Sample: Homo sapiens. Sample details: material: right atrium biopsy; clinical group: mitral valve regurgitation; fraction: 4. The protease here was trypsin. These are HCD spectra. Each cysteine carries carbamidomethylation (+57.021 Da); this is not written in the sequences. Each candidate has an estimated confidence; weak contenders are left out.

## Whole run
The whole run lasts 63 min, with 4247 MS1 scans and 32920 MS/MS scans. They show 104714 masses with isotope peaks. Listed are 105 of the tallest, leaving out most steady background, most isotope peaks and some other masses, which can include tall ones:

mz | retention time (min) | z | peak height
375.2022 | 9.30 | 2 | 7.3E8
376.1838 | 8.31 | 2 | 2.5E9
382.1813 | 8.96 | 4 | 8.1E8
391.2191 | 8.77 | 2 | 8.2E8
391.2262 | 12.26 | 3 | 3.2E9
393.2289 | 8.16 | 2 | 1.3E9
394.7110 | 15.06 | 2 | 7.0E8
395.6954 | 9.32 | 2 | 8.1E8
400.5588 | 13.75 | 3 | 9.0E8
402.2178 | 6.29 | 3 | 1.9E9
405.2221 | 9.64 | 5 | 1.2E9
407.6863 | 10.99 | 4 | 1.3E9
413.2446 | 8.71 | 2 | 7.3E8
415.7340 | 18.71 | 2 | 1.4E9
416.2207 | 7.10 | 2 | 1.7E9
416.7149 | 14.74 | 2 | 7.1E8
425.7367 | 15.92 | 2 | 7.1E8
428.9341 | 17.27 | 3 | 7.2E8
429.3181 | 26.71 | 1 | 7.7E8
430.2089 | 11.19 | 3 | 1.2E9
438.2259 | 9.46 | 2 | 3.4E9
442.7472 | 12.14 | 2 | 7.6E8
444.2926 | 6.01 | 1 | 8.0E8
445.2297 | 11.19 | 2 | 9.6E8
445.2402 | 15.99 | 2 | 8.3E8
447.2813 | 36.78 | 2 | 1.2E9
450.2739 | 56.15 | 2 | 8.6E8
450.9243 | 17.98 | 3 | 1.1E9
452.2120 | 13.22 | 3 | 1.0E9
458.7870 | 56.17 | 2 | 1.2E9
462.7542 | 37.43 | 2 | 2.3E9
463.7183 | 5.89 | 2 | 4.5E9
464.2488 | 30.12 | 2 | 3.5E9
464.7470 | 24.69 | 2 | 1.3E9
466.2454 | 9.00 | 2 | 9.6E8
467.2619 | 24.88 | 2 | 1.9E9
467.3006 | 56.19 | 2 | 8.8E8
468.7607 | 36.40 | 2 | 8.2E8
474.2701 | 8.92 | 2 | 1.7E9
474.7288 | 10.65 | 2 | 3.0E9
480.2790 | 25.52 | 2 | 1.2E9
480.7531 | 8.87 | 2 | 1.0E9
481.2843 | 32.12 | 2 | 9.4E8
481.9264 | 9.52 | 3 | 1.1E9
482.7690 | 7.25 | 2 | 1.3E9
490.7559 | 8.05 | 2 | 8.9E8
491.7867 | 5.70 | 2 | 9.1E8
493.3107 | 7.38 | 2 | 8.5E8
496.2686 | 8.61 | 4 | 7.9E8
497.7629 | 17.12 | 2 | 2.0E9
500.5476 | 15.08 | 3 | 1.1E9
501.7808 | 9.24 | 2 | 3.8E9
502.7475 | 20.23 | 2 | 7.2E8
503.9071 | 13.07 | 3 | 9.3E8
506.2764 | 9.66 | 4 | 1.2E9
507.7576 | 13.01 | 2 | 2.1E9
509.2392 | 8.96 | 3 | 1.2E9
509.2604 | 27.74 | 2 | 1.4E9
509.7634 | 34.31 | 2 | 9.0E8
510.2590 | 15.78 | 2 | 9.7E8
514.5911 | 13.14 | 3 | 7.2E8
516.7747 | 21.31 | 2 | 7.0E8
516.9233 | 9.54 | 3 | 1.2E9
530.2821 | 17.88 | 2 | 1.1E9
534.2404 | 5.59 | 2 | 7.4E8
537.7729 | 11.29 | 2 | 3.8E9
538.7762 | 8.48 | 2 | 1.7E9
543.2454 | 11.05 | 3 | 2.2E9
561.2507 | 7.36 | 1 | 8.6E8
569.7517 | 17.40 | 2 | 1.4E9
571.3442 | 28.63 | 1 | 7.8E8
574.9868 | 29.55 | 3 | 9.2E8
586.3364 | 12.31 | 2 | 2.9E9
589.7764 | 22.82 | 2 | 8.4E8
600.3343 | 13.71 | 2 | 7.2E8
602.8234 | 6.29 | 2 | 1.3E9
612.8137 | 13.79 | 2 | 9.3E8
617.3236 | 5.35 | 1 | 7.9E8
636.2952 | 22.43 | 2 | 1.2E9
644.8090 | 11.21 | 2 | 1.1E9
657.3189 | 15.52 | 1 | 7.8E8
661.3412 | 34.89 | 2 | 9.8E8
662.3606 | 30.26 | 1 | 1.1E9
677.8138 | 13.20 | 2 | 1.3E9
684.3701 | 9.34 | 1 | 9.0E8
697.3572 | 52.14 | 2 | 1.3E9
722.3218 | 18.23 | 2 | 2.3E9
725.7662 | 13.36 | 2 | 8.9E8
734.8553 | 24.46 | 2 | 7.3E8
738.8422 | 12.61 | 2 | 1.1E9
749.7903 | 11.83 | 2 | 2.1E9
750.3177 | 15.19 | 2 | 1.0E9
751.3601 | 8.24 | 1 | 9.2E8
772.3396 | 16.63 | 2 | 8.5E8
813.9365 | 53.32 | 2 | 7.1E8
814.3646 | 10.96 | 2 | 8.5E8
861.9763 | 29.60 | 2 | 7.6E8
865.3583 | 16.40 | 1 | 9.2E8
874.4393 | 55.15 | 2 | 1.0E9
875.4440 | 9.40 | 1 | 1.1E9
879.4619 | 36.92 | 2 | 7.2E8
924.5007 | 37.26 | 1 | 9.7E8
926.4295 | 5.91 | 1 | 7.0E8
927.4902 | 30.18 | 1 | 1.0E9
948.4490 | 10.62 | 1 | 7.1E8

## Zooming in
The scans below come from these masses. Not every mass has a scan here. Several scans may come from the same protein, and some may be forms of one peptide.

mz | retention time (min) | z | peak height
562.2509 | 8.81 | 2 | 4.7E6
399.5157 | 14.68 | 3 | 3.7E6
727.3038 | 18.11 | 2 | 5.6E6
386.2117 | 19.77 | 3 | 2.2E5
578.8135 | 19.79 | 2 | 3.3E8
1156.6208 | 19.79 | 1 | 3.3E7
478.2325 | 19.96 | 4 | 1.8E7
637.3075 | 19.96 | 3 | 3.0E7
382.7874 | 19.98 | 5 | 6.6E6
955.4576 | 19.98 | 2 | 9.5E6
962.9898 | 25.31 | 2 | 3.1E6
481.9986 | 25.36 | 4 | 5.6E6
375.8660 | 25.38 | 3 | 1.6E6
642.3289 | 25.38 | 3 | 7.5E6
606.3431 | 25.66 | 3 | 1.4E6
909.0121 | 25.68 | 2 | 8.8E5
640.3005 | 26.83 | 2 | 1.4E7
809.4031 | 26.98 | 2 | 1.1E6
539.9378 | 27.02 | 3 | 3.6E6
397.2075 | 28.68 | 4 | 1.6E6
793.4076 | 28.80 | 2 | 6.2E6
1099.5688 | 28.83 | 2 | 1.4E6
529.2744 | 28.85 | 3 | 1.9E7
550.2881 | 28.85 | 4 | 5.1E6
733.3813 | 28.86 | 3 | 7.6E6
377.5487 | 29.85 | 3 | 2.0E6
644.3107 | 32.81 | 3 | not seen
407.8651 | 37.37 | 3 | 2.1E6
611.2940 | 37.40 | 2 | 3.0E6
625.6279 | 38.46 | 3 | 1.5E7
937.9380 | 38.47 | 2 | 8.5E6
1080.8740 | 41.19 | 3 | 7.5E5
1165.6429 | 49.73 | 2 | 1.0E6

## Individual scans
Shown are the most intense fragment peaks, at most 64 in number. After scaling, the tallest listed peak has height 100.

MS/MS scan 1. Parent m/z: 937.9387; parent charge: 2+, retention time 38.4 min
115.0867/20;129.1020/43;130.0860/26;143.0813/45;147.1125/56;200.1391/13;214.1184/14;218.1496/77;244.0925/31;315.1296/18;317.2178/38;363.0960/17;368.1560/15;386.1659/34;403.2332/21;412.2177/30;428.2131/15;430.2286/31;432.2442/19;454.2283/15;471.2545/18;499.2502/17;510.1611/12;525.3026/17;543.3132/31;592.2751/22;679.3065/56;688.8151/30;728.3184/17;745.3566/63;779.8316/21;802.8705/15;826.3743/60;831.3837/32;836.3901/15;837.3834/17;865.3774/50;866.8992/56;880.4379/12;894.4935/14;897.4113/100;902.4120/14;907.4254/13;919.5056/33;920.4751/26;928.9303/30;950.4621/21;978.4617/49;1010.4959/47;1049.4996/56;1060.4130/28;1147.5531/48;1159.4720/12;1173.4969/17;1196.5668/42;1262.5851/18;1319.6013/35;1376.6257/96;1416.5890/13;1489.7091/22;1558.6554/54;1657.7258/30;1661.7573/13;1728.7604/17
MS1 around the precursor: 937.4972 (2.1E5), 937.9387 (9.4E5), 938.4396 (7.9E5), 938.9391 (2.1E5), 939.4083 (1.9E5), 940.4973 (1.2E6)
Interpreted peaks: 147.1125 y(1), 218.1496 y(2), 317.2178 y(3), 432.2442 y(4), 592.2751 y(5), 679.3065 y(6), 826.3743 y(7), 897.4113 y(8), 1010.4959 y(9), 1147.5531 y(10), 1262.5851 y(11), 1319.6013 y(12), 1376.6257 y(13), 688.8151 y(13)++, 1489.7091 y(14), 745.3566 y(14)++, 802.8705 y(15)++, 1661.7573 y(16), 831.3837 y(16)++, 866.8992 y(17)++, 902.4120 y(18)++, 143.0813 b(2), 214.1184 b(3), 386.1659 b(5), 499.2502 b(6), 728.3184 b(9), 865.3774 b(10), 978.4617 b(11), 1049.4996 b(12), 1196.5668 b(13), 1558.6554 b(16), 779.8316 b(16)++, 1657.7258 b(17), 1728.7604 b(18), 129.1020 y(1)-H2O, 130.0860 y(1)-NH3, 200.1391 y(2)-H2O, 368.1560 b(5)-H2O, 115.0867 a(2), 471.2545 a(6), 837.3834 a(10), 950.4621 a(11), 928.9303 p-H2O++, 244.0925 internal AGD, 315.1296 internal AAGD, 363.0960 internal SCD, 510.1611 internal FSCD
Rank 1: AAAGDLGGDHLAFSCDVAK
Reliability: 0.99
Protein: 3-oxoacyl-[acyl-carrier-protein] reductase (CBR4, Q8N4T8)

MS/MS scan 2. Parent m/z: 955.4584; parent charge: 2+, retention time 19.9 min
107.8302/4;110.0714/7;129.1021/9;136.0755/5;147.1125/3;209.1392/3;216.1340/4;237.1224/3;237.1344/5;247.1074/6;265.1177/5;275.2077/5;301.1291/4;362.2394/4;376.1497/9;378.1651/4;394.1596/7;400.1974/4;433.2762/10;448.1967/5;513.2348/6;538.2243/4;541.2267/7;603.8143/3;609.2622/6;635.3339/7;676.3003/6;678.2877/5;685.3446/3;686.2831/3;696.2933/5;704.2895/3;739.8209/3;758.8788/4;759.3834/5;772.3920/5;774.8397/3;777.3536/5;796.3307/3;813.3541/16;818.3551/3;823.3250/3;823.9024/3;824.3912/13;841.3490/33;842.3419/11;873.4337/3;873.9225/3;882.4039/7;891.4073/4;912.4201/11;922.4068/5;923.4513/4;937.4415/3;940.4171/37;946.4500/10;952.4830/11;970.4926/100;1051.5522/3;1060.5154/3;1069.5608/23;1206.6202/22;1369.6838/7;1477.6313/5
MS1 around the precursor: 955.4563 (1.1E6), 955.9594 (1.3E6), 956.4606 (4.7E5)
Interpreted peaks: 147.1125 y(1), 275.2077 y(2), 362.2394 y(3), 433.2762 y(4), 635.3339 y(6), 772.3920 y(7), 873.4337 y(8), 970.4926 y(9), 1069.5608 y(10), 1206.6202 y(11), 603.8143 y(11)++, 1369.6838 y(12), 685.3446 y(12)++, 758.8788 y(13)++, 873.9225 y(15)++, 265.1177 b(2), 394.1596 b(3), 541.2267 b(4), 704.2895 b(5), 841.3490 b(6), 940.4171 b(7), 1477.6313 b(12), 774.8397 b(13)++, 818.3551 b(14)++, 882.4039 b(15)++, 129.1021 y(1)-H2O, 952.4830 y(9)-H2O, 1051.5522 y(10)-H2O, 247.1074 b(2)-H2O, 376.1497 b(3)-H2O, 686.2831 b(5)-H2O, 922.4068 b(7)-H2O, 237.1224 a(2), 513.2348 a(4), 676.3003 a(5), 813.3541 a(6), 912.4201 a(7), 946.4500 p-H2O++, 209.1392 internal HV-CO, 216.1340 internal SK, 237.1344 internal HV, 301.1291 internal YH, 378.1651 internal TEF, 400.1974 internal YHV, 448.1967 internal FYH, 538.2243 internal PTHSD, 609.2622 internal PTHSDA, 110.0714 immonium H, 136.0755 immonium Y, 759.3834 y(13)++ iso1
Rank 1: YTEFYHVPTHSDASKK
Reliability: 0.99
Protein: Isoform 6 of PDZ and LIM domain protein 5 (PDLIM5, Q96HC4-6) (or a close relative)

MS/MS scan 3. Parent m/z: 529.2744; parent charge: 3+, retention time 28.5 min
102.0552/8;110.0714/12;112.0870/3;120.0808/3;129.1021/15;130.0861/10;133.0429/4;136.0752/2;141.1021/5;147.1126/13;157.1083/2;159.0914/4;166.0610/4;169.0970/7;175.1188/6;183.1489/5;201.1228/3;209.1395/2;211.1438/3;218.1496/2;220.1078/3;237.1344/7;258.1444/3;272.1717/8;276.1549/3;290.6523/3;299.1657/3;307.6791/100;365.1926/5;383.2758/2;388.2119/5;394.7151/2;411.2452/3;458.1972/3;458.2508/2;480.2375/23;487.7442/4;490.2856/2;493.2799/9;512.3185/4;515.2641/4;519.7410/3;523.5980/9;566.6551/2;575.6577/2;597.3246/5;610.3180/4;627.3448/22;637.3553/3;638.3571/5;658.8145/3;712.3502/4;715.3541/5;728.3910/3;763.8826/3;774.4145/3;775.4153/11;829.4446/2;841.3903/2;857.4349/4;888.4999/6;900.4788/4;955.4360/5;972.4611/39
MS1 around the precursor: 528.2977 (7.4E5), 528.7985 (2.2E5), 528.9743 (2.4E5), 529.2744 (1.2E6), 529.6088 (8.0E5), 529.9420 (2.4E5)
Interpreted peaks: 175.1188 y(1), 272.1717 y(2), 307.6791 y(4)++, 365.1926 y(5)++, 480.2375 y(7)++, 658.8145 y(10)++, 715.3541 y(11)++, 383.2758 b(3), 512.3185 b(4), 627.3448 b(5), 728.3910 b(6), 857.4349 b(7), 972.4611 b(8), 157.1083 y(1)-H2O, 411.2452 y(3)-NH3, 597.3246 y(4)-NH3, 299.1657 y(4)-NH3++, 712.3502 y(5)-NH3, 841.3903 y(6)-NH3, 610.3180 b(5)-NH3, 955.4360 b(8)-NH3, 829.4446 a(7), 523.5980 p-NH3+++, 102.0552 immonium E, 112.0870 immonium R-NH3, 159.0914 immonium W
Rank 1: RLIEDTEDWRPR
Reliability: 0.99
Protein: Isoform 6 of PDZ and LIM domain protein 5 (PDLIM5, Q96HC4-6) (or a close relative)

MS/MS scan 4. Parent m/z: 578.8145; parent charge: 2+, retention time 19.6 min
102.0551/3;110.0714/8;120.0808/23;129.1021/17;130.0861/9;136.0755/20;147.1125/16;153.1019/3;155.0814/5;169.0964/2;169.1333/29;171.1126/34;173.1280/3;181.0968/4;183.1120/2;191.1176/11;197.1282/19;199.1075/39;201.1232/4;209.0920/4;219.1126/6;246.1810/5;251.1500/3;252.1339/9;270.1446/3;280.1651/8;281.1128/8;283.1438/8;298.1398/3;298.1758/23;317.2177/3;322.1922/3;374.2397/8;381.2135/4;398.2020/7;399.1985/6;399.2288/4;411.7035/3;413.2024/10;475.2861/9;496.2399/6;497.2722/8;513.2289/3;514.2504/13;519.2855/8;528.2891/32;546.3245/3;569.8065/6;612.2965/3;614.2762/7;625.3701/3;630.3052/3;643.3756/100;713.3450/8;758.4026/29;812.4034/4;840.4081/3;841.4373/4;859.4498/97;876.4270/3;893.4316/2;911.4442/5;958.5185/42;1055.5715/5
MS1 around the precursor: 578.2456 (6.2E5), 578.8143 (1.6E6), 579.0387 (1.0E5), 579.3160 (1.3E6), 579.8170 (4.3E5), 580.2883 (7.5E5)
Interpreted peaks: 147.1125 y(1), 246.1810 y(2), 317.2177 y(3), 374.2397 y(4), 475.2861 y(5), 546.3245 y(6), 643.3756 y(7), 322.1922 y(7)++, 758.4026 y(8), 859.4498 y(9), 958.5185 y(10), 1055.5715 y(11), 528.2891 y(11)++, 199.1075 b(2), 298.1758 b(3), 514.2504 b(5), 840.4081 b(9), 911.4442 b(10), 129.1021 y(1)-H2O, 130.0861 y(1)-NH3, 625.3701 y(7)-H2O, 841.4373 y(9)-H2O, 519.2855 y(11)-H2O++, 181.0968 b(2)-H2O, 280.1651 b(3)-H2O, 381.2135 b(4)-H2O, 496.2399 b(5)-H2O, 893.4316 b(10)-H2O, 171.1126 a(2), 569.8065 p-H2O++, 169.0964 internal PA, 169.1333 internal PV-CO, 173.1280 internal VT-CO, 183.1120 internal VT-H2O, 197.1282 internal PV, 201.1232 internal VT, 252.1339 internal PAT-H2O, 270.1446 internal PAT, 398.2020 internal PATGA, 413.2024 internal PVTD, 497.2722 internal PATGAV
Rank 1: TPVTDPATGAVK
Reliability: 0.99
Protein: Very long-chain specific acyl-CoA dehydrogenase, mitochondrial (ACADVL, P49748)

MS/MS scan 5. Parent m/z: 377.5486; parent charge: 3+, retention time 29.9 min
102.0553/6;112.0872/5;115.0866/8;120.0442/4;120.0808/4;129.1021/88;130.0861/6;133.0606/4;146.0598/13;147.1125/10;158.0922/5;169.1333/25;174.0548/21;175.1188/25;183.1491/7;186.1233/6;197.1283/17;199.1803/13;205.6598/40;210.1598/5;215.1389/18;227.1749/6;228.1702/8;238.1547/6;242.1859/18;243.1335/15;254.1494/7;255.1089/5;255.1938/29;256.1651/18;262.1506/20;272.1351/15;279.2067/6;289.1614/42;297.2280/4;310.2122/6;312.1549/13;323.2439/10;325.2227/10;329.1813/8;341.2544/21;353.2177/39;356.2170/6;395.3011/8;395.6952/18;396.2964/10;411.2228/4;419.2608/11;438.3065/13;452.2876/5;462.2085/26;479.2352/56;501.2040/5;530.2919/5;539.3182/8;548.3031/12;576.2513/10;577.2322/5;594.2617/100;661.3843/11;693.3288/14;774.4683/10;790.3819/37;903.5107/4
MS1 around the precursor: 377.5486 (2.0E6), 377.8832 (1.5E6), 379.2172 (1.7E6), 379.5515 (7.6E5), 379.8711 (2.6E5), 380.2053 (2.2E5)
Interpreted peaks: 175.1188 y(1), 289.1614 y(2), 479.2352 y(3), 594.2617 y(4), 693.3288 y(5), 790.3819 y(6), 395.6952 y(6)++, 242.1859 b(2), 341.2544 b(3), 438.3065 b(4), 158.0922 y(1)-NH3, 272.1351 y(2)-NH3, 462.2085 y(3)-NH3, 576.2513 y(4)-H2O, 577.2322 y(4)-NH3, 323.2439 b(3)-H2O, 169.1333 internal VP-CO, 197.1283 internal VP, 228.1702 internal KV, 312.1549 internal PVD, 325.2227 internal KVP, 411.2228 internal VPVD, 112.0872 immonium R-NH3
Rank 1: IKVPVDW[Trp->Kynurenin]NR
Reliability: 0.90
Protein: Plastin-2 (LCP1, P13796)

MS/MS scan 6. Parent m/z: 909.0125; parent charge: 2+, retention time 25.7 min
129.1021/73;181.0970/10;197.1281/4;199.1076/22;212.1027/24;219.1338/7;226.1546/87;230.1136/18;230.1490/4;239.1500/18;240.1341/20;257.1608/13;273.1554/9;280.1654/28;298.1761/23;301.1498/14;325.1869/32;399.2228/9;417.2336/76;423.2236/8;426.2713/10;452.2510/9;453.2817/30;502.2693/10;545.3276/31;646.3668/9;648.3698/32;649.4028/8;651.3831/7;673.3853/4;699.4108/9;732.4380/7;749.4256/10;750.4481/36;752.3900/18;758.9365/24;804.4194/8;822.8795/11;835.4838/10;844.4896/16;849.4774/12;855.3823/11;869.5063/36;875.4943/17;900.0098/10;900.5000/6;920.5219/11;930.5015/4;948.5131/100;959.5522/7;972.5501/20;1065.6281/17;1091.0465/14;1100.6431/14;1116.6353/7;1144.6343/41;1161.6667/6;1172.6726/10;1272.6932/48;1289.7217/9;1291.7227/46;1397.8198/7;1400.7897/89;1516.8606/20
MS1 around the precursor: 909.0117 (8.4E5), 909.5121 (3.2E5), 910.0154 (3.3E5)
Interpreted peaks: 219.1338 y(2), 417.2336 y(4), 545.3276 y(5), 673.3853 y(6), 869.5063 y(8), 1065.6281 y(10), 1291.7227 y(12), 646.3668 y(12)++, 1516.8606 y(14), 758.9365 y(14)++, 230.1136 b(3), 301.1498 b(4), 752.3900 b(8), 948.5131 b(10), 1144.6343 b(12), 1272.6932 b(13), 1400.7897 b(14), 749.4256 b(15)++, 849.4774 b(17)++, 399.2228 y(4)-H2O, 212.1027 b(3)-H2O, 930.5015 b(10)-H2O, 273.1554 a(4), 920.5219 a(10), 1116.6353 a(12), 900.0098 p-H2O++, 900.5000 p-NH3++, 181.0970 internal PT-H2O, 197.1281 internal PV, 199.1076 internal PT, 226.1546 internal PK, 240.1341 internal AAP, 257.1608 internal QK, 280.1654 internal PTV-H2O, 298.1761 internal PTV, 325.1869 internal PVQ, 423.2236 internal PEPV, 426.2713 internal KPTV, 452.2510 internal PKPE, 453.2817 internal PVQK, 648.3698 internal PKPEPV, 649.4028 internal PVPVQK, 651.3831 internal PVQKPT
Rank 1: ASAAPKPEPVPVQKPTVT
Reliability: 0.99
Protein: Isoform 6 of PDZ and LIM domain protein 5 (PDLIM5, Q96HC4-6) (or a close relative)

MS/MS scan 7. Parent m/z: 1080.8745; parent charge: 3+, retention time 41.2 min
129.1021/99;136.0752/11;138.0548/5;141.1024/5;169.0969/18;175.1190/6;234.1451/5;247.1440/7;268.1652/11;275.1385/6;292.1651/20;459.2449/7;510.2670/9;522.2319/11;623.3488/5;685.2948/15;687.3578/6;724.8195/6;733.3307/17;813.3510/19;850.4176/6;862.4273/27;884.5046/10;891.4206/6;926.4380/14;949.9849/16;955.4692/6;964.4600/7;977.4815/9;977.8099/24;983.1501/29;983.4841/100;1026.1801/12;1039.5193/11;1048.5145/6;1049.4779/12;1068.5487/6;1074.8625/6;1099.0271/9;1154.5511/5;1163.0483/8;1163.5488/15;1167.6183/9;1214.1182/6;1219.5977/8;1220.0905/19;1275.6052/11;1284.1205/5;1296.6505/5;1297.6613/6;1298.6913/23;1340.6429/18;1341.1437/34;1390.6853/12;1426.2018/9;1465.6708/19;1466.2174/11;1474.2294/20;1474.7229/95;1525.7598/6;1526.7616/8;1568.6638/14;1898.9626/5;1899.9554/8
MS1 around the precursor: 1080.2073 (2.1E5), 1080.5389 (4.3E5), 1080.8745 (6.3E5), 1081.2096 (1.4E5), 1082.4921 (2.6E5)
Interpreted peaks: 234.1451 y(2), 522.2319 y(4), 685.2948 y(5), 813.3510 y(6), 926.4380 y(7), 1039.5193 y(8), 1167.6183 y(9), 1296.6505 y(10), 1525.7598 y(12), 1898.9626 y(15), 949.9849 y(15)++, 1163.0483 y(18)++, 1219.5977 y(19)++, 1474.2294 y(24)++, 983.1501 y(24)+++, 292.1651 b(2), 1340.6429 b(11), 129.1021 y(1)-H2O, 1154.5511 y(18)-NH3++, 275.1385 b(2)-NH3, 268.1652 internal PAV, 510.2670 internal PAVNQ, 623.3488 internal PAVNQI, 136.0752 immonium Y, 983.4841 y(24)+++ iso1, 1163.5488 y(18)++ iso1, 1220.0905 y(19)++ iso1, 1297.6613 y(10) iso1, 1474.7229 y(24)++ iso1, 1526.7616 y(12) iso1, 1899.9554 y(15) iso1
Rank 1: YKPAVNQIECHPYLTQEKLIQYCQSK via the M+2 peak
Reliability: 0.40
Close rivals: YKPAVN[Deamidated]QIECHPYLTQEKLIQYCQSK via the M+1 peak [0.25]; YKPAVNQ[Deamidated]IECHPYLTQEKLIQYCQSK via the M+1 peak [0.25]
Protein: Aldo-keto reductase family 1 member B1 (AKR1B1, P15121)

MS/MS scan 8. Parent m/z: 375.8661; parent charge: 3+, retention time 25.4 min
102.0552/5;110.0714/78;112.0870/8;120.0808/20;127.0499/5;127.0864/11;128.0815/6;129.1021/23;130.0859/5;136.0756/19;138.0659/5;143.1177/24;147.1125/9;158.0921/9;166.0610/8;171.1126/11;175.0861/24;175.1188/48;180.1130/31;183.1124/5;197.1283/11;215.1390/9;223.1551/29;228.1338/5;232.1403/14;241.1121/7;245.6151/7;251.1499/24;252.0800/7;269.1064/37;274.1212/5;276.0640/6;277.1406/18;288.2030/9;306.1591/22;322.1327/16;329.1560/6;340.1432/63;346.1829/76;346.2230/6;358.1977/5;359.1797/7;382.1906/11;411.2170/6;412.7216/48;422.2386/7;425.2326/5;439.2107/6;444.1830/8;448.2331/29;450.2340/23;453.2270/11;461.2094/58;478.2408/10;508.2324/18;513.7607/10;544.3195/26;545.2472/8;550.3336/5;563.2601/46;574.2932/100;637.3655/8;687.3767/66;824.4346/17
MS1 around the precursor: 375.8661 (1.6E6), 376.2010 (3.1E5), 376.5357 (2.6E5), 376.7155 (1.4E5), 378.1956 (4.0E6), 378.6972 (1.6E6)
Interpreted peaks: 175.1188 y(1), 232.1403 y(2), 346.1829 y(3), 461.2094 y(4), 574.2932 y(5), 687.3767 y(6), 824.4346 y(7), 412.7216 y(7)++, 478.2408 y(8)++, 513.7607 y(9)++, 171.1126 b(2), 439.2107 b(4), 158.0921 y(1)-NH3, 329.1560 y(3)-NH3, 444.1830 y(4)-NH3, 382.1906 b(7)-NH3++, 143.1177 a(2), 411.2170 a(4), 223.1551 internal HI-CO, 241.1121 internal MH-CO, 251.1499 internal HI, 269.1064 internal MH, 340.1432 internal AMH, 453.2270 internal AMHI, 110.0714 immonium H, 112.0870 immonium R-NH3
Rank 1: VAMHILN[Deamidated]NGR
Reliability: 0.98
Protein: Very long-chain specific acyl-CoA dehydrogenase, mitochondrial (ACADVL, P49748)

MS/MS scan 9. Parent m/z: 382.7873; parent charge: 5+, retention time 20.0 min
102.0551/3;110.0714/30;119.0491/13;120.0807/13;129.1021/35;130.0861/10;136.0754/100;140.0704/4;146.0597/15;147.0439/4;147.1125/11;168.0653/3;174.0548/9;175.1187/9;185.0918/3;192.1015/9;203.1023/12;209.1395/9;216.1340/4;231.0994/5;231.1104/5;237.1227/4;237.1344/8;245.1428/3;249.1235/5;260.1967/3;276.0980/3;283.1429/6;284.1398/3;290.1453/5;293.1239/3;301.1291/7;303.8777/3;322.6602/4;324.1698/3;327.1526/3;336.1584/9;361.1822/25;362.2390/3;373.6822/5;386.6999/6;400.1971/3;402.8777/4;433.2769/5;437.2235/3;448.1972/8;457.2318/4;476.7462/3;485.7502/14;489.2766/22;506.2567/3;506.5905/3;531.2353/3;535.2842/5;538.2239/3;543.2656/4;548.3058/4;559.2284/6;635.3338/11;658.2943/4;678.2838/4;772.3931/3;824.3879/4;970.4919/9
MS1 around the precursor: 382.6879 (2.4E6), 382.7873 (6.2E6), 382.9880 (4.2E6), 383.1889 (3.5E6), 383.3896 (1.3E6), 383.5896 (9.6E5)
Same neutral mass as scan 2, in a different charge state and at about the same time. The peaks in common include scan 2's y(1), y(3), y(4), y(6), y(7) and y(9).
Interpreted peaks: 147.1125 y(1), 362.2390 y(3), 433.2769 y(4), 548.3058 y(5), 635.3338 y(6), 772.3931 y(7), 386.6999 y(7)++, 437.2235 y(8)++, 970.4919 y(9), 485.7502 y(9)++, 324.1698 y(9)+++, 535.2842 y(10)++, 402.8777 y(11)+++, 457.2318 y(12)+++, 506.2567 y(13)+++, 129.1021 y(1)-H2O, 130.0861 y(1)-NH3, 476.7462 y(9)-H2O++, 237.1227 a(2), 209.1395 internal HV-CO, 216.1340 internal SK, 237.1344 internal HV, 301.1291 internal YH, 400.1971 internal YHV, 448.1972 internal FYH, 538.2239 internal PTHSD, 102.0551 immonium E, 110.0714 immonium H, 120.0807 immonium F, 136.0754 immonium Y, 506.5905 y(13)+++ iso1
Rank 1: YTEFYHVPTHSDASKK
Reliability: 0.99
Protein: Isoform 6 of PDZ and LIM domain protein 5 (PDLIM5, Q96HC4-6) (or a close relative)

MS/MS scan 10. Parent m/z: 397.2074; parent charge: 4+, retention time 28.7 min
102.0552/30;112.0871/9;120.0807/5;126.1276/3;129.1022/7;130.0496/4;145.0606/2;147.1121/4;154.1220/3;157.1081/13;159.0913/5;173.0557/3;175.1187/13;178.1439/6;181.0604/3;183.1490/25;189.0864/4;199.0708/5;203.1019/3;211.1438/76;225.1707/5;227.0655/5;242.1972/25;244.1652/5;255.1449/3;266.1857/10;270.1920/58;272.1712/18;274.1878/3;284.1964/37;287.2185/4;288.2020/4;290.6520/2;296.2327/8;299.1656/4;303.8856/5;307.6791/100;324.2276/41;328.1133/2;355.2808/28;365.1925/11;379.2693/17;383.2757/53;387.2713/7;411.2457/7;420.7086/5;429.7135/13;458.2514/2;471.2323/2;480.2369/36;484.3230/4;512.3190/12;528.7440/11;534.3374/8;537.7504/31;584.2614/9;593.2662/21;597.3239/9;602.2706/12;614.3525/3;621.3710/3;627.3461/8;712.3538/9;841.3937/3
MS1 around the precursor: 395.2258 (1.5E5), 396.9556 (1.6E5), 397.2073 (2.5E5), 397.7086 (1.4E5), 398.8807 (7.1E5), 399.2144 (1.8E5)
Same neutral mass as scan 3, in a different charge state and at about the same time. Shared peaks include that scan's b(3), b(4), b(5), y(1), y(2), y(4)++, y(5)++ and y(7)++.
Interpreted peaks: 175.1187 y(1), 272.1712 y(2), 614.3525 y(4), 307.6791 y(4)++, 365.1925 y(5)++, 429.7135 y(6)++, 480.2369 y(7)++, 537.7504 y(8)++, 602.2706 y(9)++, 270.1920 b(2), 383.2757 b(3), 512.3190 b(4), 627.3461 b(5), 471.2323 b(11)+++, 157.1081 y(1)-H2O, 255.1449 y(2)-NH3, 411.2457 y(3)-NH3, 597.3239 y(4)-NH3, 299.1656 y(4)-NH3++, 712.3538 y(5)-NH3, 841.3937 y(6)-NH3, 528.7440 y(8)-H2O++, 593.2662 y(9)-H2O++, 420.7086 b(7)-NH3++, 242.1972 a(2), 355.2808 a(3), 484.3230 a(4), 102.0552 immonium E, 112.0871 immonium R-NH3, 159.0913 immonium W
Rank 1: RLIEDTEDWRPR
Reliability: 0.99
Protein: Isoform 6 of PDZ and LIM domain protein 5 (PDLIM5, Q96HC4-6) (or a close relative)

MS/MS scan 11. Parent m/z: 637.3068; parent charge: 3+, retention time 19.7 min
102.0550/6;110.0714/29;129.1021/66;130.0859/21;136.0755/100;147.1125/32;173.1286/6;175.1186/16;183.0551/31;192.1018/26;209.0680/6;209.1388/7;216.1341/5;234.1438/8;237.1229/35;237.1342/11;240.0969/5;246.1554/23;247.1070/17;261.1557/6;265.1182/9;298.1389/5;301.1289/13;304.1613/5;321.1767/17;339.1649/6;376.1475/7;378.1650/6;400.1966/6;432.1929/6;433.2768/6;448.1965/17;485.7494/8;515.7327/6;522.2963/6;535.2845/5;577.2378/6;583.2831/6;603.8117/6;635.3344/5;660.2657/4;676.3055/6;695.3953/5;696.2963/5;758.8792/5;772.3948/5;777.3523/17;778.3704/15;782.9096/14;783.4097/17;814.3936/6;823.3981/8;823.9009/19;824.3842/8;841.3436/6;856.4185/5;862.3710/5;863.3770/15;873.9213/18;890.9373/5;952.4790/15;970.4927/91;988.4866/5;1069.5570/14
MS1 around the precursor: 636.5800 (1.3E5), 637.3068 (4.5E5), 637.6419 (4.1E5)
The same neutral mass as scan 9, at another charge and at about the same time. Shared peaks include that scan's y(1), y(4), y(6), y(7), y(9), y(9)++ and y(10)++.
Interpreted peaks: 147.1125 y(1), 433.2768 y(4), 635.3344 y(6), 772.3948 y(7), 970.4927 y(9), 485.7494 y(9)++, 1069.5570 y(10), 535.2845 y(10)++, 603.8117 y(11)++, 758.8792 y(13)++, 823.3981 y(14)++, 873.9213 y(15)++, 265.1182 b(2), 841.3436 b(6), 129.1021 y(1)-H2O, 130.0859 y(1)-NH3, 856.4185 y(8)-NH3, 952.4790 y(9)-H2O, 814.3936 y(14)-H2O++, 247.1070 b(2)-H2O, 376.1475 b(3)-H2O, 237.1229 a(2), 209.1388 internal HV-CO, 216.1341 internal SK, 237.1342 internal HV, 301.1289 internal YH, 378.1650 internal TEF, 400.1966 internal YHV, 448.1965 internal FYH, 577.2378 internal EFYH, 102.0550 immonium E, 110.0714 immonium H, 136.0755 immonium Y
Rank 1: YTEFYHVPTHSDASKK
Reliability: 0.99
Protein: Isoform 6 of PDZ and LIM domain protein 5 (PDLIM5, Q96HC4-6) (or a close relative)

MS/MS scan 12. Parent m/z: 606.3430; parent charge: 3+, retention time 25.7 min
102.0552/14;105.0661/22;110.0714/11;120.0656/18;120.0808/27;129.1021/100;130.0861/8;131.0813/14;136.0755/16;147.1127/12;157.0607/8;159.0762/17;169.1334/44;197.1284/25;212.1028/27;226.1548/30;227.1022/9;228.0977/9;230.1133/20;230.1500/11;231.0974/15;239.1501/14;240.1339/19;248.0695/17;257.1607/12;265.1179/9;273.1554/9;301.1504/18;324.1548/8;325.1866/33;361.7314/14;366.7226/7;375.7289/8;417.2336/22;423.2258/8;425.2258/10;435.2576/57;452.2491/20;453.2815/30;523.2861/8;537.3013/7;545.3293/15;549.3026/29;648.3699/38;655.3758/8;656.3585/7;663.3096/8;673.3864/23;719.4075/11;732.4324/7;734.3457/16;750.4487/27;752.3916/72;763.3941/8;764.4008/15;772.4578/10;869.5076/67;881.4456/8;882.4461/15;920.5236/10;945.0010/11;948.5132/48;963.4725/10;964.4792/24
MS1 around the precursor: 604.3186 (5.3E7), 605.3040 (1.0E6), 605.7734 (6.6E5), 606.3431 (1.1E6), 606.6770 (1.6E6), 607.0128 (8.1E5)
Same neutral mass as scan 6, in a different charge state and at about the same time. Shared peaks include scan 6's b(3), b(4), b(8), b(10), y(4), y(5), y(6) and y(8).
Interpreted peaks: 120.0656 y(1), 417.2336 y(4), 545.3293 y(5), 673.3864 y(6), 772.4578 y(7), 869.5076 y(8), 435.2576 y(8)++, 159.0762 b(2), 230.1133 b(3), 301.1504 b(4), 752.3916 b(8), 425.2258 b(9)++, 948.5132 b(10), 523.2861 b(11)++, 102.0552 y(1)-H2O, 655.3758 y(6)-H2O, 656.3585 y(6)-NH3, 212.1028 b(3)-H2O, 131.0813 a(2), 273.1554 a(4), 920.5236 a(10), 240.1339 internal AAP, 324.1548 internal PEP, 325.1866 internal PVQ, 423.2258 internal PEPV, 452.2491 internal PKPE, 453.2815 internal PVQK, 549.3026 internal PKPEP, 648.3699 internal PKPEPV
Rank 1: ASAAPKPEPVPVQKPTVT
Reliability: 0.99
Protein: Isoform 6 of PDZ and LIM domain protein 5 (PDLIM5, Q96HC4-6) (or a close relative)

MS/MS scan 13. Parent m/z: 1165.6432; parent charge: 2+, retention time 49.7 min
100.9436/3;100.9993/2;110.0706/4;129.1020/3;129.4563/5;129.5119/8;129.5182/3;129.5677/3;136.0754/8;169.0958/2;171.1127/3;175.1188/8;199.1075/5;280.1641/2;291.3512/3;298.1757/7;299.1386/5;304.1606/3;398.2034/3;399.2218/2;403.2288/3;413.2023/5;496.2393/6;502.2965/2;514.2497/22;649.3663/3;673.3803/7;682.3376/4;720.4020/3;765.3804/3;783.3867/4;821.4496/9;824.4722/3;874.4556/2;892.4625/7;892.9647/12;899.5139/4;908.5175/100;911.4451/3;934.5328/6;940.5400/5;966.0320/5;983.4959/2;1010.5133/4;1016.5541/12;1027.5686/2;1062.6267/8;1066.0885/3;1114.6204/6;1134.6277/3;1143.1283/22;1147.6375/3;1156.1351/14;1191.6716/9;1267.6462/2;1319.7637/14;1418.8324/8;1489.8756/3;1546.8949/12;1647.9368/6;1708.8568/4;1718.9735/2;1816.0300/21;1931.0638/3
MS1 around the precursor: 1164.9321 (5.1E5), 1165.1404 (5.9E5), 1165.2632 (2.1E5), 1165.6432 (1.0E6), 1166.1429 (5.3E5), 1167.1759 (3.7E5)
Interpreted peaks: 175.1188 y(1), 304.1606 y(2), 403.2288 y(3), 502.2965 y(4), 649.3663 y(5), 720.4020 y(6), 821.4496 y(7), 934.5328 y(8), 1062.6267 y(9), 1191.6716 y(10), 1319.7637 y(11), 1418.8324 y(12), 1489.8756 y(13), 1546.8949 y(14), 1647.9368 y(15), 824.4722 y(15)++, 1718.9735 y(16), 1816.0300 y(17), 908.5175 y(17)++, 1931.0638 y(18), 966.0320 y(18)++, 1016.5541 y(19)++, 1066.0885 y(20)++, 1114.6204 y(21)++, 199.1075 b(2), 298.1757 b(3), 399.2218 b(4), 514.2497 b(5), 682.3376 b(7), 783.3867 b(8), 911.4451 b(10), 1010.5133 b(11), 1267.6462 b(13), 899.5139 y(17)-H2O++, 280.1641 b(3)-H2O, 496.2393 b(5)-H2O, 765.3804 b(8)-H2O, 171.1127 a(2), 1156.1351 p-H2O++, 169.0958 internal PA, 398.2034 internal PATGA, 413.2023 internal PVTD
Rank 1: TPVTDPATGAVKEKITAFVVER via the M+1 peak
Reliability: 0.99
Protein: Very long-chain specific acyl-CoA dehydrogenase, mitochondrial (ACADVL, P49748)

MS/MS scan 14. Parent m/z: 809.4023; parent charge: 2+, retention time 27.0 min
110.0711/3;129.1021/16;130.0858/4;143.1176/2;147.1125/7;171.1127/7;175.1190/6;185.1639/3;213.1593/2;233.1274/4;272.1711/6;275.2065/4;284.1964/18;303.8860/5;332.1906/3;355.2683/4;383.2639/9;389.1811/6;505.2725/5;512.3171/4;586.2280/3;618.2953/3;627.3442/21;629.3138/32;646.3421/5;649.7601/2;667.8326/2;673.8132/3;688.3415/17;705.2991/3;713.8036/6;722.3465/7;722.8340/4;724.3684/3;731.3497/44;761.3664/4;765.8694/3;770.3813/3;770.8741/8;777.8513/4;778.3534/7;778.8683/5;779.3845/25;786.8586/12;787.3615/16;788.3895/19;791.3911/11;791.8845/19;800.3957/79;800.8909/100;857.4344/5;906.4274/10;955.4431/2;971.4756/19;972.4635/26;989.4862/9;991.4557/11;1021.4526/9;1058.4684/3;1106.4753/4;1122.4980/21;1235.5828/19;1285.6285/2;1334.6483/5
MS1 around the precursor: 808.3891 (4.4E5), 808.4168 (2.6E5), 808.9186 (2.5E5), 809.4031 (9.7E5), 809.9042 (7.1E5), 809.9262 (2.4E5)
Against scan 3, the neutral mass is about 31.99 Da heavier. The peaks in common include that scan's b(4), b(5), b(7), b(8), y(1) and y(2). Moved by the same mass, divided by the ion's charge: scan 3's y(11)++ to 731.3497.
Interpreted peaks: 175.1190 y(1), 272.1711 y(2), 646.3421 y(4), 761.3664 y(5), 991.4557 y(7), 1106.4753 y(8), 731.3497 y(11)++, 512.3171 b(4), 627.3442 b(5), 857.4344 b(7), 972.4635 b(8), 673.8132 b(10)++, 722.3465 b(11)++, 629.3138 y(4)-NH3, 722.8340 y(11)-NH3++, 800.3957 p-H2O++, 800.8909 p-NH3++
Rank 1: RLIEDTEDW[Dioxidation]RPR
Reliability: 0.90
Protein: Isoform 6 of PDZ and LIM domain protein 5 (PDLIM5, Q96HC4-6) (or a close relative)

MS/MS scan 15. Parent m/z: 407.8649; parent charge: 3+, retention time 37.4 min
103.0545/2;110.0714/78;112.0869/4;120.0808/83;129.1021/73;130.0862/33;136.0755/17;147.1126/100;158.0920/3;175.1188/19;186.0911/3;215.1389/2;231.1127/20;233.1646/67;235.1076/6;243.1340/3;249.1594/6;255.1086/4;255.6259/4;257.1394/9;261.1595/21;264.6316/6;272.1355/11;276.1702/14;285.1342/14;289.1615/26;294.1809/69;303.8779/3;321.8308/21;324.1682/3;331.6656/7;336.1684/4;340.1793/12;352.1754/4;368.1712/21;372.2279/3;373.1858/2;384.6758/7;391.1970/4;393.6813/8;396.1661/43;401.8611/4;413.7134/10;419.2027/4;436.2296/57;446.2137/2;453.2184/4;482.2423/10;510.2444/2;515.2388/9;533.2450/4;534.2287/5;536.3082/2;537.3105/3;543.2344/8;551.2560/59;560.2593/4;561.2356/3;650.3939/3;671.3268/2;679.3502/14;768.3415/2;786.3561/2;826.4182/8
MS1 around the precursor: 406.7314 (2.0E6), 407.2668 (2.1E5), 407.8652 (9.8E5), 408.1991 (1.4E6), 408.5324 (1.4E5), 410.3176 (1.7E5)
Interpreted peaks: 175.1188 y(1), 289.1615 y(2), 436.2296 y(3), 551.2560 y(4), 679.3502 y(5), 340.1793 y(5)++, 826.4182 y(6), 413.7134 y(6)++, 482.2423 y(7)++, 321.8308 y(7)+++, 396.1661 b(3), 543.2344 b(4), 671.3268 b(5), 336.1684 b(5)++, 786.3561 b(6), 393.6813 b(6)++, 158.0920 y(1)-NH3, 272.1355 y(2)-NH3, 419.2027 y(3)-NH3, 533.2450 y(4)-H2O, 534.2287 y(4)-NH3, 331.6656 y(5)-NH3++, 768.3415 b(6)-H2O, 384.6758 b(6)-H2O++, 231.1127 a(2), 368.1712 a(3), 515.2388 a(4), 401.8611 p-H2O+++, 257.1394 internal FH-CO, 276.1702 internal FK, 285.1342 internal FH, 391.1970 internal FKD, 110.0714 immonium H, 112.0869 immonium R-NH3, 120.0808 immonium F
Rank 1: [Gln->pyro-Glu]-QFHFKDFNR
Reliability: 0.99
Protein: Pterin-4-alpha-carbinolamine dehydratase (PCBD1, P61457)

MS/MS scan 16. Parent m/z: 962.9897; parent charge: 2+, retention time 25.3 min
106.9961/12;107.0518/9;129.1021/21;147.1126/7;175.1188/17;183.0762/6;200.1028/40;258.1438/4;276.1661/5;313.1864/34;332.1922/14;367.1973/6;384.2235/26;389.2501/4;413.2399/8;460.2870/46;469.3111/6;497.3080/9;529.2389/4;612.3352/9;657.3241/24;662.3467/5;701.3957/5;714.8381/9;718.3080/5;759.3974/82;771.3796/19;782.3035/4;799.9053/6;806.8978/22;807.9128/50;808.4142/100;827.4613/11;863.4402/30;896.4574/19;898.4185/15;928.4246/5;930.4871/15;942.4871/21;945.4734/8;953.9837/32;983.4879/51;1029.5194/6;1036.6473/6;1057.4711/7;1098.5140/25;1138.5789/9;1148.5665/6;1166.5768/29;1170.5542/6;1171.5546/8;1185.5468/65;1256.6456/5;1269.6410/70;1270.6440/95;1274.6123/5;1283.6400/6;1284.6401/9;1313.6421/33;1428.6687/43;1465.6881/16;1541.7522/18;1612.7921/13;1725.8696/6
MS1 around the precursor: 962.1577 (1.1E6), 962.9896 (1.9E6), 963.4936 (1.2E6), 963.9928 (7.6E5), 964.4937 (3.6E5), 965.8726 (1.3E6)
Interpreted peaks: 175.1188 y(1), 276.1661 y(2), 389.2501 y(3), 460.2870 y(4), 662.3467 y(6), 759.3974 y(7), 896.4574 y(8), 983.4879 y(9), 1098.5140 y(10), 1185.5468 y(11), 1313.6421 y(12), 657.3241 y(12)++, 1428.6687 y(13), 714.8381 y(13)++, 1541.7522 y(14), 771.3796 y(14)++, 1612.7921 y(15), 806.8978 y(15)++, 1725.8696 y(16), 863.4402 y(16)++, 200.1028 b(2), 313.1864 b(3), 384.2235 b(4), 497.3080 b(5), 612.3352 b(6), 827.4613 b(8), 942.4871 b(9), 1029.5194 b(10), 1166.5768 b(11), 1465.6881 b(14), 183.0762 b(2)-NH3, 367.1973 b(4)-NH3, 1148.5665 b(11)-H2O, 469.3111 a(5), 1138.5789 a(11), 953.9837 p-H2O++, 413.2399 internal LALD
Rank 1: AQLALDKSDSHPSDALTR
Reliability: 0.99
Protein: Very long-chain specific acyl-CoA dehydrogenase, mitochondrial (ACADVL, P49748)

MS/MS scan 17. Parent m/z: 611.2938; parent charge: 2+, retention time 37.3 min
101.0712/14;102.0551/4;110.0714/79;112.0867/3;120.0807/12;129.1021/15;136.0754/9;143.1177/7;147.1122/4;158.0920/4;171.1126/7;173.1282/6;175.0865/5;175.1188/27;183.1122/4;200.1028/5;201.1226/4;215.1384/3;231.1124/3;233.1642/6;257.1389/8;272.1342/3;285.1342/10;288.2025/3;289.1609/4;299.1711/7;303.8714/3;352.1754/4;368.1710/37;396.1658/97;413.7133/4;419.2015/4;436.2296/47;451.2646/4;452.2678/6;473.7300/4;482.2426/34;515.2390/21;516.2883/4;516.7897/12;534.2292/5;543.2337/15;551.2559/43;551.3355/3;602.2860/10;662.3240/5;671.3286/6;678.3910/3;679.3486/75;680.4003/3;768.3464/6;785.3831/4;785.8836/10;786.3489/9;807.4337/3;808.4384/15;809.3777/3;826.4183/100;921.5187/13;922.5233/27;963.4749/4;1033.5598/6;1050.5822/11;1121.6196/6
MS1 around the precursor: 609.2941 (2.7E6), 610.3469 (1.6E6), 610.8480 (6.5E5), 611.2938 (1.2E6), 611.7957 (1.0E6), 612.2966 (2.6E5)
The same neutral mass as scan 15, in a different charge state and at about the same time. The peaks in common include that scan's y(1), y(2), y(3), y(4), y(5), y(6), y(6)++ and y(7)++.
Interpreted peaks: 175.1188 y(1), 289.1609 y(2), 436.2296 y(3), 551.2559 y(4), 679.3486 y(5), 826.4183 y(6), 413.7133 y(6)++, 963.4749 y(7), 482.2426 y(7)++, 396.1658 b(3), 543.2337 b(4), 671.3286 b(5), 786.3489 b(6), 158.0920 y(1)-NH3, 272.1342 y(2)-NH3, 419.2015 y(3)-NH3, 534.2292 y(4)-NH3, 662.3240 y(5)-NH3, 473.7300 y(7)-NH3++, 768.3464 b(6)-H2O, 231.1124 a(2), 368.1710 a(3), 515.2390 a(4), 602.2860 p-H2O++, 257.1389 internal FH-CO, 285.1342 internal FH, 101.0712 immonium Q, 110.0714 immonium H, 112.0867 immonium R-NH3, 120.0807 immonium F
Rank 1: [Gln->pyro-Glu]-QFHFKDFNR
Reliability: 0.99
Protein: Pterin-4-alpha-carbinolamine dehydratase (PCBD1, P61457)
Looks chimeric with: VAQLEQVYIR, 2+, precursor 609.85. Ions: 171.1126 b(2), 288.2025 y(2), 299.1711 b(3), 451.2646 y(3), 678.3910 y(5), 807.4337 y(6)

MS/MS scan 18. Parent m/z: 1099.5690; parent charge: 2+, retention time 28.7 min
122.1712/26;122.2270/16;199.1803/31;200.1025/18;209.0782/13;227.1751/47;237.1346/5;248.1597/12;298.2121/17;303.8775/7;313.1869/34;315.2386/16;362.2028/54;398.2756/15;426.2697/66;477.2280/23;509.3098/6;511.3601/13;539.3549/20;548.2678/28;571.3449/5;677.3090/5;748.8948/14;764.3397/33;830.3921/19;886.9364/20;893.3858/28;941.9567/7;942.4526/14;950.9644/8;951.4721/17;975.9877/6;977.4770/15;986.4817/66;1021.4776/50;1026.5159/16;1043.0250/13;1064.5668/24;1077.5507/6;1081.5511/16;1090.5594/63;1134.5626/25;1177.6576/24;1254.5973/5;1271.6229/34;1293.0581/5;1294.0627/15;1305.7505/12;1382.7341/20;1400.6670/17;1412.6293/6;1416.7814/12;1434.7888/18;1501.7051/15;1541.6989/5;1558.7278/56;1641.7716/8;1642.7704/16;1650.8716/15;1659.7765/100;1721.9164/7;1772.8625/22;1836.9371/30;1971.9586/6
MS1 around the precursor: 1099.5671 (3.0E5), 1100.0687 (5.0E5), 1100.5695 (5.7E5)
Interpreted peaks: 248.1597 y(2), 362.2028 y(3), 477.2280 y(4), 548.2678 y(5), 677.3090 y(6), 764.3397 y(7), 893.3858 y(8), 1021.4776 y(9), 1134.5626 y(10), 1271.6229 y(11), 1400.6670 y(12), 1501.7051 y(13), 1558.7278 y(14), 1659.7765 y(15), 830.3921 y(15)++, 1772.8625 y(16), 886.9364 y(16)++, 950.9644 y(17)++, 1971.9586 y(18), 986.4817 y(18)++, 1043.0250 y(19)++, 227.1751 b(2), 298.2121 b(3), 426.2697 b(4), 539.3549 b(5), 1064.5668 b(10), 1177.6576 b(11), 1305.7505 b(12), 1434.7888 b(13), 1650.8716 b(15), 1721.9164 b(16), 1836.9371 b(17), 975.9877 b(18)++, 1026.5159 b(19)++, 1254.5973 y(11)-NH3, 1541.6989 y(14)-NH3, 1641.7716 y(15)-H2O, 941.9567 y(17)-H2O++, 942.4526 y(17)-NH3++, 977.4770 y(18)-H2O++, 1416.7814 b(13)-H2O, 199.1803 a(2), 398.2756 a(4), 511.3601 a(5), 1090.5594 p-H2O++, 200.1025 internal AQ, 313.1869 internal LAQ, 951.4721 y(17)++ iso1
Rank 1: ILAQITGTEHLKESEADNTK
Reliability: 0.99
Protein: Isoform 6 of PDZ and LIM domain protein 5 (PDLIM5, Q96HC4-6) (or a close relative)

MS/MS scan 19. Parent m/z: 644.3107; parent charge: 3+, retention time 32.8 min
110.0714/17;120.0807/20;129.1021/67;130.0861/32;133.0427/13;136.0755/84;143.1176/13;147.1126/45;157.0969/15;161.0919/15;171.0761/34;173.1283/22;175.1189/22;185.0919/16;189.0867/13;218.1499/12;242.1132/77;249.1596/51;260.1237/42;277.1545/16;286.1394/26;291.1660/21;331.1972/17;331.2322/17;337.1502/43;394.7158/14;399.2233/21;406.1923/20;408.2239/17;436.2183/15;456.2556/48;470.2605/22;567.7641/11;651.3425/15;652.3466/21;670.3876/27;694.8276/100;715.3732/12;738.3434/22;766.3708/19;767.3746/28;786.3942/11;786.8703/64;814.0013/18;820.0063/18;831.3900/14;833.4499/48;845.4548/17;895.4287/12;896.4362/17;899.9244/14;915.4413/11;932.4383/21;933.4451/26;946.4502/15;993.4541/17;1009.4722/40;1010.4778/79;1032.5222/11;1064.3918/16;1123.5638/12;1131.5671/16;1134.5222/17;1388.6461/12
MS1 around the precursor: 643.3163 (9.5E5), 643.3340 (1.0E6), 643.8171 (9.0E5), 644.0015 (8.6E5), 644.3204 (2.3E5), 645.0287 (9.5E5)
Interpreted peaks: 147.1126 y(1), 291.1660 y(3), 406.1923 y(4), 946.4502 y(8), 1131.5671 y(10), 1388.6461 y(12), 694.8276 y(12)++, 738.3434 y(13)++, 786.8703 y(14)++, 915.4413 y(17)++, 189.0867 b(2), 260.1237 b(3), 129.1021 y(1)-H2O, 130.0861 y(1)-NH3, 171.0761 b(2)-H2O, 242.1132 b(3)-H2O, 161.0919 a(2), 286.1394 internal LN[Deamidated]G, 133.0427 immonium C(cam), 136.0755 immonium Y
Rank 1: TSAVPSPCGKYYTLN[Deamidated]GSK
Reliability: 0.99
Protein: Very long-chain specific acyl-CoA dehydrogenase, mitochondrial (ACADVL, P49748)

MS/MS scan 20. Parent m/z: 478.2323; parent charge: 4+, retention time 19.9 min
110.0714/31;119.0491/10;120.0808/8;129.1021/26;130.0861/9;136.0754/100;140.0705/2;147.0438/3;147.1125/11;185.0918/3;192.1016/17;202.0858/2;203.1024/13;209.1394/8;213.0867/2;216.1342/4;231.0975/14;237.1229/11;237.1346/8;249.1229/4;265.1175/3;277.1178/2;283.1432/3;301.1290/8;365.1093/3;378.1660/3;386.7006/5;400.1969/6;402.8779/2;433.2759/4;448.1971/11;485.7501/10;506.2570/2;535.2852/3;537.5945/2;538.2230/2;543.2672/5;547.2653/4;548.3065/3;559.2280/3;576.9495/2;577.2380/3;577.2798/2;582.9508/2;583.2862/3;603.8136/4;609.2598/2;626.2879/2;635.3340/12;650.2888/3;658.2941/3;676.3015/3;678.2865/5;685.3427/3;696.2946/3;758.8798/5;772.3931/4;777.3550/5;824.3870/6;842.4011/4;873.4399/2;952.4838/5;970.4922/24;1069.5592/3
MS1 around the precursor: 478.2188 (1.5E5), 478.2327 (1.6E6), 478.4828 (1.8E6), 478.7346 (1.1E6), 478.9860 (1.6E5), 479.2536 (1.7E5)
The same neutral mass as scan 9, at another charge and at about the same time. The peaks in common include scan 9's y(6), y(7), y(7)++, y(9), y(9)++, y(10)++, y(11)+++ and y(13)+++.
Interpreted peaks: 147.1125 y(1), 433.2759 y(4), 548.3065 y(5), 635.3340 y(6), 772.3931 y(7), 386.7006 y(7)++, 873.4399 y(8), 970.4922 y(9), 485.7501 y(9)++, 1069.5592 y(10), 535.2852 y(10)++, 603.8136 y(11)++, 402.8779 y(11)+++, 685.3427 y(12)++, 758.8798 y(13)++, 506.2570 y(13)+++, 582.9508 y(15)+++, 265.1175 b(2), 129.1021 y(1)-H2O, 130.0861 y(1)-NH3, 952.4838 y(9)-H2O, 237.1229 a(2), 203.1024 internal TE-CO, 209.1394 internal HV-CO, 213.0867 internal TE-H2O, 216.1342 internal SK, 231.0975 internal TE, 237.1346 internal HV, 249.1229 internal EF-CO, 277.1178 internal EF, 301.1290 internal YH, 378.1660 internal TEF, 400.1969 internal YHV, 448.1971 internal FYH, 538.2230 internal PTHSD, 547.2653 internal FYHV, 577.2380 internal EFYH, 609.2598 internal PTHSDA, 110.0714 immonium H, 120.0808 immonium F, 136.0754 immonium Y, 583.2862 y(15)+++ iso1
Rank 1: YTEFYHVPTHSDASKK
Reliability: 0.99
Protein: Isoform 6 of PDZ and LIM domain protein 5 (PDLIM5, Q96HC4-6) (or a close relative)

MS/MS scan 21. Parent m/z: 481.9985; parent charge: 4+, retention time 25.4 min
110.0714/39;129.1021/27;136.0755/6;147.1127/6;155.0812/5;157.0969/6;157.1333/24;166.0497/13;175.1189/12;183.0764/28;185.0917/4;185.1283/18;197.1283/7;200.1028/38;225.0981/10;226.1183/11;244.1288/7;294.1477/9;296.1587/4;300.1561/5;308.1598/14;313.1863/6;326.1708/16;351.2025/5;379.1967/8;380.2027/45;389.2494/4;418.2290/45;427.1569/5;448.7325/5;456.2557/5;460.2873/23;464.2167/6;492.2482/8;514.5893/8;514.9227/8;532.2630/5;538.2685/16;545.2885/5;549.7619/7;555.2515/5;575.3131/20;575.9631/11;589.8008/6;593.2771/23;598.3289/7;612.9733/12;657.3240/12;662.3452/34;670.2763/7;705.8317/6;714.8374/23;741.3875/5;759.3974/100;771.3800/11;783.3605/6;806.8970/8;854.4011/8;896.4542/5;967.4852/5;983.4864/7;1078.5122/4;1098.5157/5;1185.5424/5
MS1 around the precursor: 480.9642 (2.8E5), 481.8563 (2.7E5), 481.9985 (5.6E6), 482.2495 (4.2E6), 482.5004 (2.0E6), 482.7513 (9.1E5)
Same neutral mass as scan 16, in a different charge state and at about the same time. Recurring here: scan 16's y(8), y(9), y(10), y(11), y(12)++, y(13)++, y(14)++ and y(15)++.
Interpreted peaks: 175.1189 y(1), 389.2494 y(3), 460.2873 y(4), 575.3131 y(5), 662.3452 y(6), 759.3974 y(7), 380.2027 y(7)++, 896.4542 y(8), 448.7325 y(8)++, 983.4864 y(9), 492.2482 y(9)++, 1098.5157 y(10), 549.7619 y(10)++, 1185.5424 y(11), 593.2771 y(11)++, 657.3240 y(12)++, 714.8374 y(13)++, 771.3800 y(14)++, 514.5893 y(14)+++, 806.8970 y(15)++, 538.2685 y(15)+++, 575.9631 y(16)+++, 200.1028 b(2), 313.1863 b(3), 741.3875 y(7)-H2O, 705.8317 y(13)-H2O++, 183.0764 b(2)-NH3, 296.1587 b(3)-NH3, 157.0969 internal PS-CO, 157.1333 internal LA-CO, 185.0917 internal PS, 185.1283 internal LA, 225.0981 internal SH, 244.1288 internal DK, 300.1561 internal ALD, 427.1569 internal SDSH, 110.0714 immonium H, 514.9227 y(14)+++ iso1
Rank 1: AQLALDKSDSHPSDALTR
Reliability: 0.99
Protein: Very long-chain specific acyl-CoA dehydrogenase, mitochondrial (ACADVL, P49748)

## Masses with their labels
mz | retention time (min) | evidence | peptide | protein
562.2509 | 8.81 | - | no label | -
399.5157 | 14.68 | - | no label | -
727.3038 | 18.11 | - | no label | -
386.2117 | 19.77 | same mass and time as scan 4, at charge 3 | TPVTDPATGAVK | ACADVL
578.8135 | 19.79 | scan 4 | TPVTDPATGAVK | ACADVL
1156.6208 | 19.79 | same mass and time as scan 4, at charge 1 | TPVTDPATGAVK | ACADVL
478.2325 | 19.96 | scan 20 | YTEFYHVPTHSDASKK | PDLIM5 (or a close relative)
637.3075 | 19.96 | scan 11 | YTEFYHVPTHSDASKK | PDLIM5 (or a close relative)
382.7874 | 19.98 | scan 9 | YTEFYHVPTHSDASKK | PDLIM5 (or a close relative)
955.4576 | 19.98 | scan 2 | YTEFYHVPTHSDASKK | PDLIM5 (or a close relative)
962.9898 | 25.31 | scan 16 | AQLALDKSDSHPSDALTR | ACADVL
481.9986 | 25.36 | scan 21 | AQLALDKSDSHPSDALTR | ACADVL
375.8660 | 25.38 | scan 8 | VAMHILN[Deamidated]NGR | ACADVL
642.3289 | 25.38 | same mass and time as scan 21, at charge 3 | AQLALDKSDSHPSDALTR | ACADVL
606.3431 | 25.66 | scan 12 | ASAAPKPEPVPVQKPTVT | PDLIM5 (or a close relative)
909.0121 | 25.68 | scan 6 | ASAAPKPEPVPVQKPTVT | PDLIM5 (or a close relative)
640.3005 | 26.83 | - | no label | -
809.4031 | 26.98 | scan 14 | RLIEDTEDW[Dioxidation]RPR | PDLIM5 (or a close relative)
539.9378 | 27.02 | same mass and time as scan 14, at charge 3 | RLIEDTEDW[Dioxidation]RPR | PDLIM5 (or a close relative)
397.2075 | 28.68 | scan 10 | RLIEDTEDWRPR | PDLIM5 (or a close relative)
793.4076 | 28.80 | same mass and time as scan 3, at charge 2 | RLIEDTEDWRPR | PDLIM5 (or a close relative)
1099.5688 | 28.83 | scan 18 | ILAQITGTEHLKESEADNTK | PDLIM5 (or a close relative)
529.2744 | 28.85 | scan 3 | RLIEDTEDWRPR | PDLIM5 (or a close relative)
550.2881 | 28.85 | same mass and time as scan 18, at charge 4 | ILAQITGTEHLKESEADNTK | PDLIM5 (or a close relative)
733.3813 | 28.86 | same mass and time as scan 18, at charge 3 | ILAQITGTEHLKESEADNTK | PDLIM5 (or a close relative)
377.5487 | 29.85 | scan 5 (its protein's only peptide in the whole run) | IKVPVDW[Trp->Kynurenin]NR | LCP1 (rests on one peptide)
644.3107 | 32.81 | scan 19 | TSAVPSPCGKYYTLN[Deamidated]GSK | ACADVL
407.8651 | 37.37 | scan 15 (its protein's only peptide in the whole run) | [Gln->pyro-Glu]-QFHFKDFNR | PCBD1 (rests on one peptide)
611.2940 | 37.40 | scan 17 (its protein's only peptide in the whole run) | [Gln->pyro-Glu]-QFHFKDFNR | PCBD1 (rests on one peptide)
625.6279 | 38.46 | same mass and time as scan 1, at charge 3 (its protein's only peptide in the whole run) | AAAGDLGGDHLAFSCDVAK | CBR4 (rests on one peptide)
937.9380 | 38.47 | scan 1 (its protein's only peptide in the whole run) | AAAGDLGGDHLAFSCDVAK | CBR4 (rests on one peptide)
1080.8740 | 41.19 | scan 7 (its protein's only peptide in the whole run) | YKPAVNQIECHPYLTQEKLIQYCQSK via the M+2 peak (uncertain) | AKR1B1 (rests on one peptide)
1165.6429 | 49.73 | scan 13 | TPVTDPATGAVKEKITAFVVER via the M+1 peak | ACADVL

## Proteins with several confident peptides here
- Scans 2, 3, 6, 9, 10, 11, 12, 14, 18 and 20: 4 peptides of Isoform 6 of PDZ and LIM domain protein 5 (PDLIM5, Q96HC4-6). These scans cover residues 84-101, 144-171 and 182-201 of its 625 residues. Each could also come from a close relative.
- Scans 4, 8, 13, 16, 19 and 21: 5 peptides of Very long-chain specific acyl-CoA dehydrogenase, mitochondrial (ACADVL, P49748). These scans cover residues 45-62, 230-247, 265-286 and 332-341 of its 655 residues.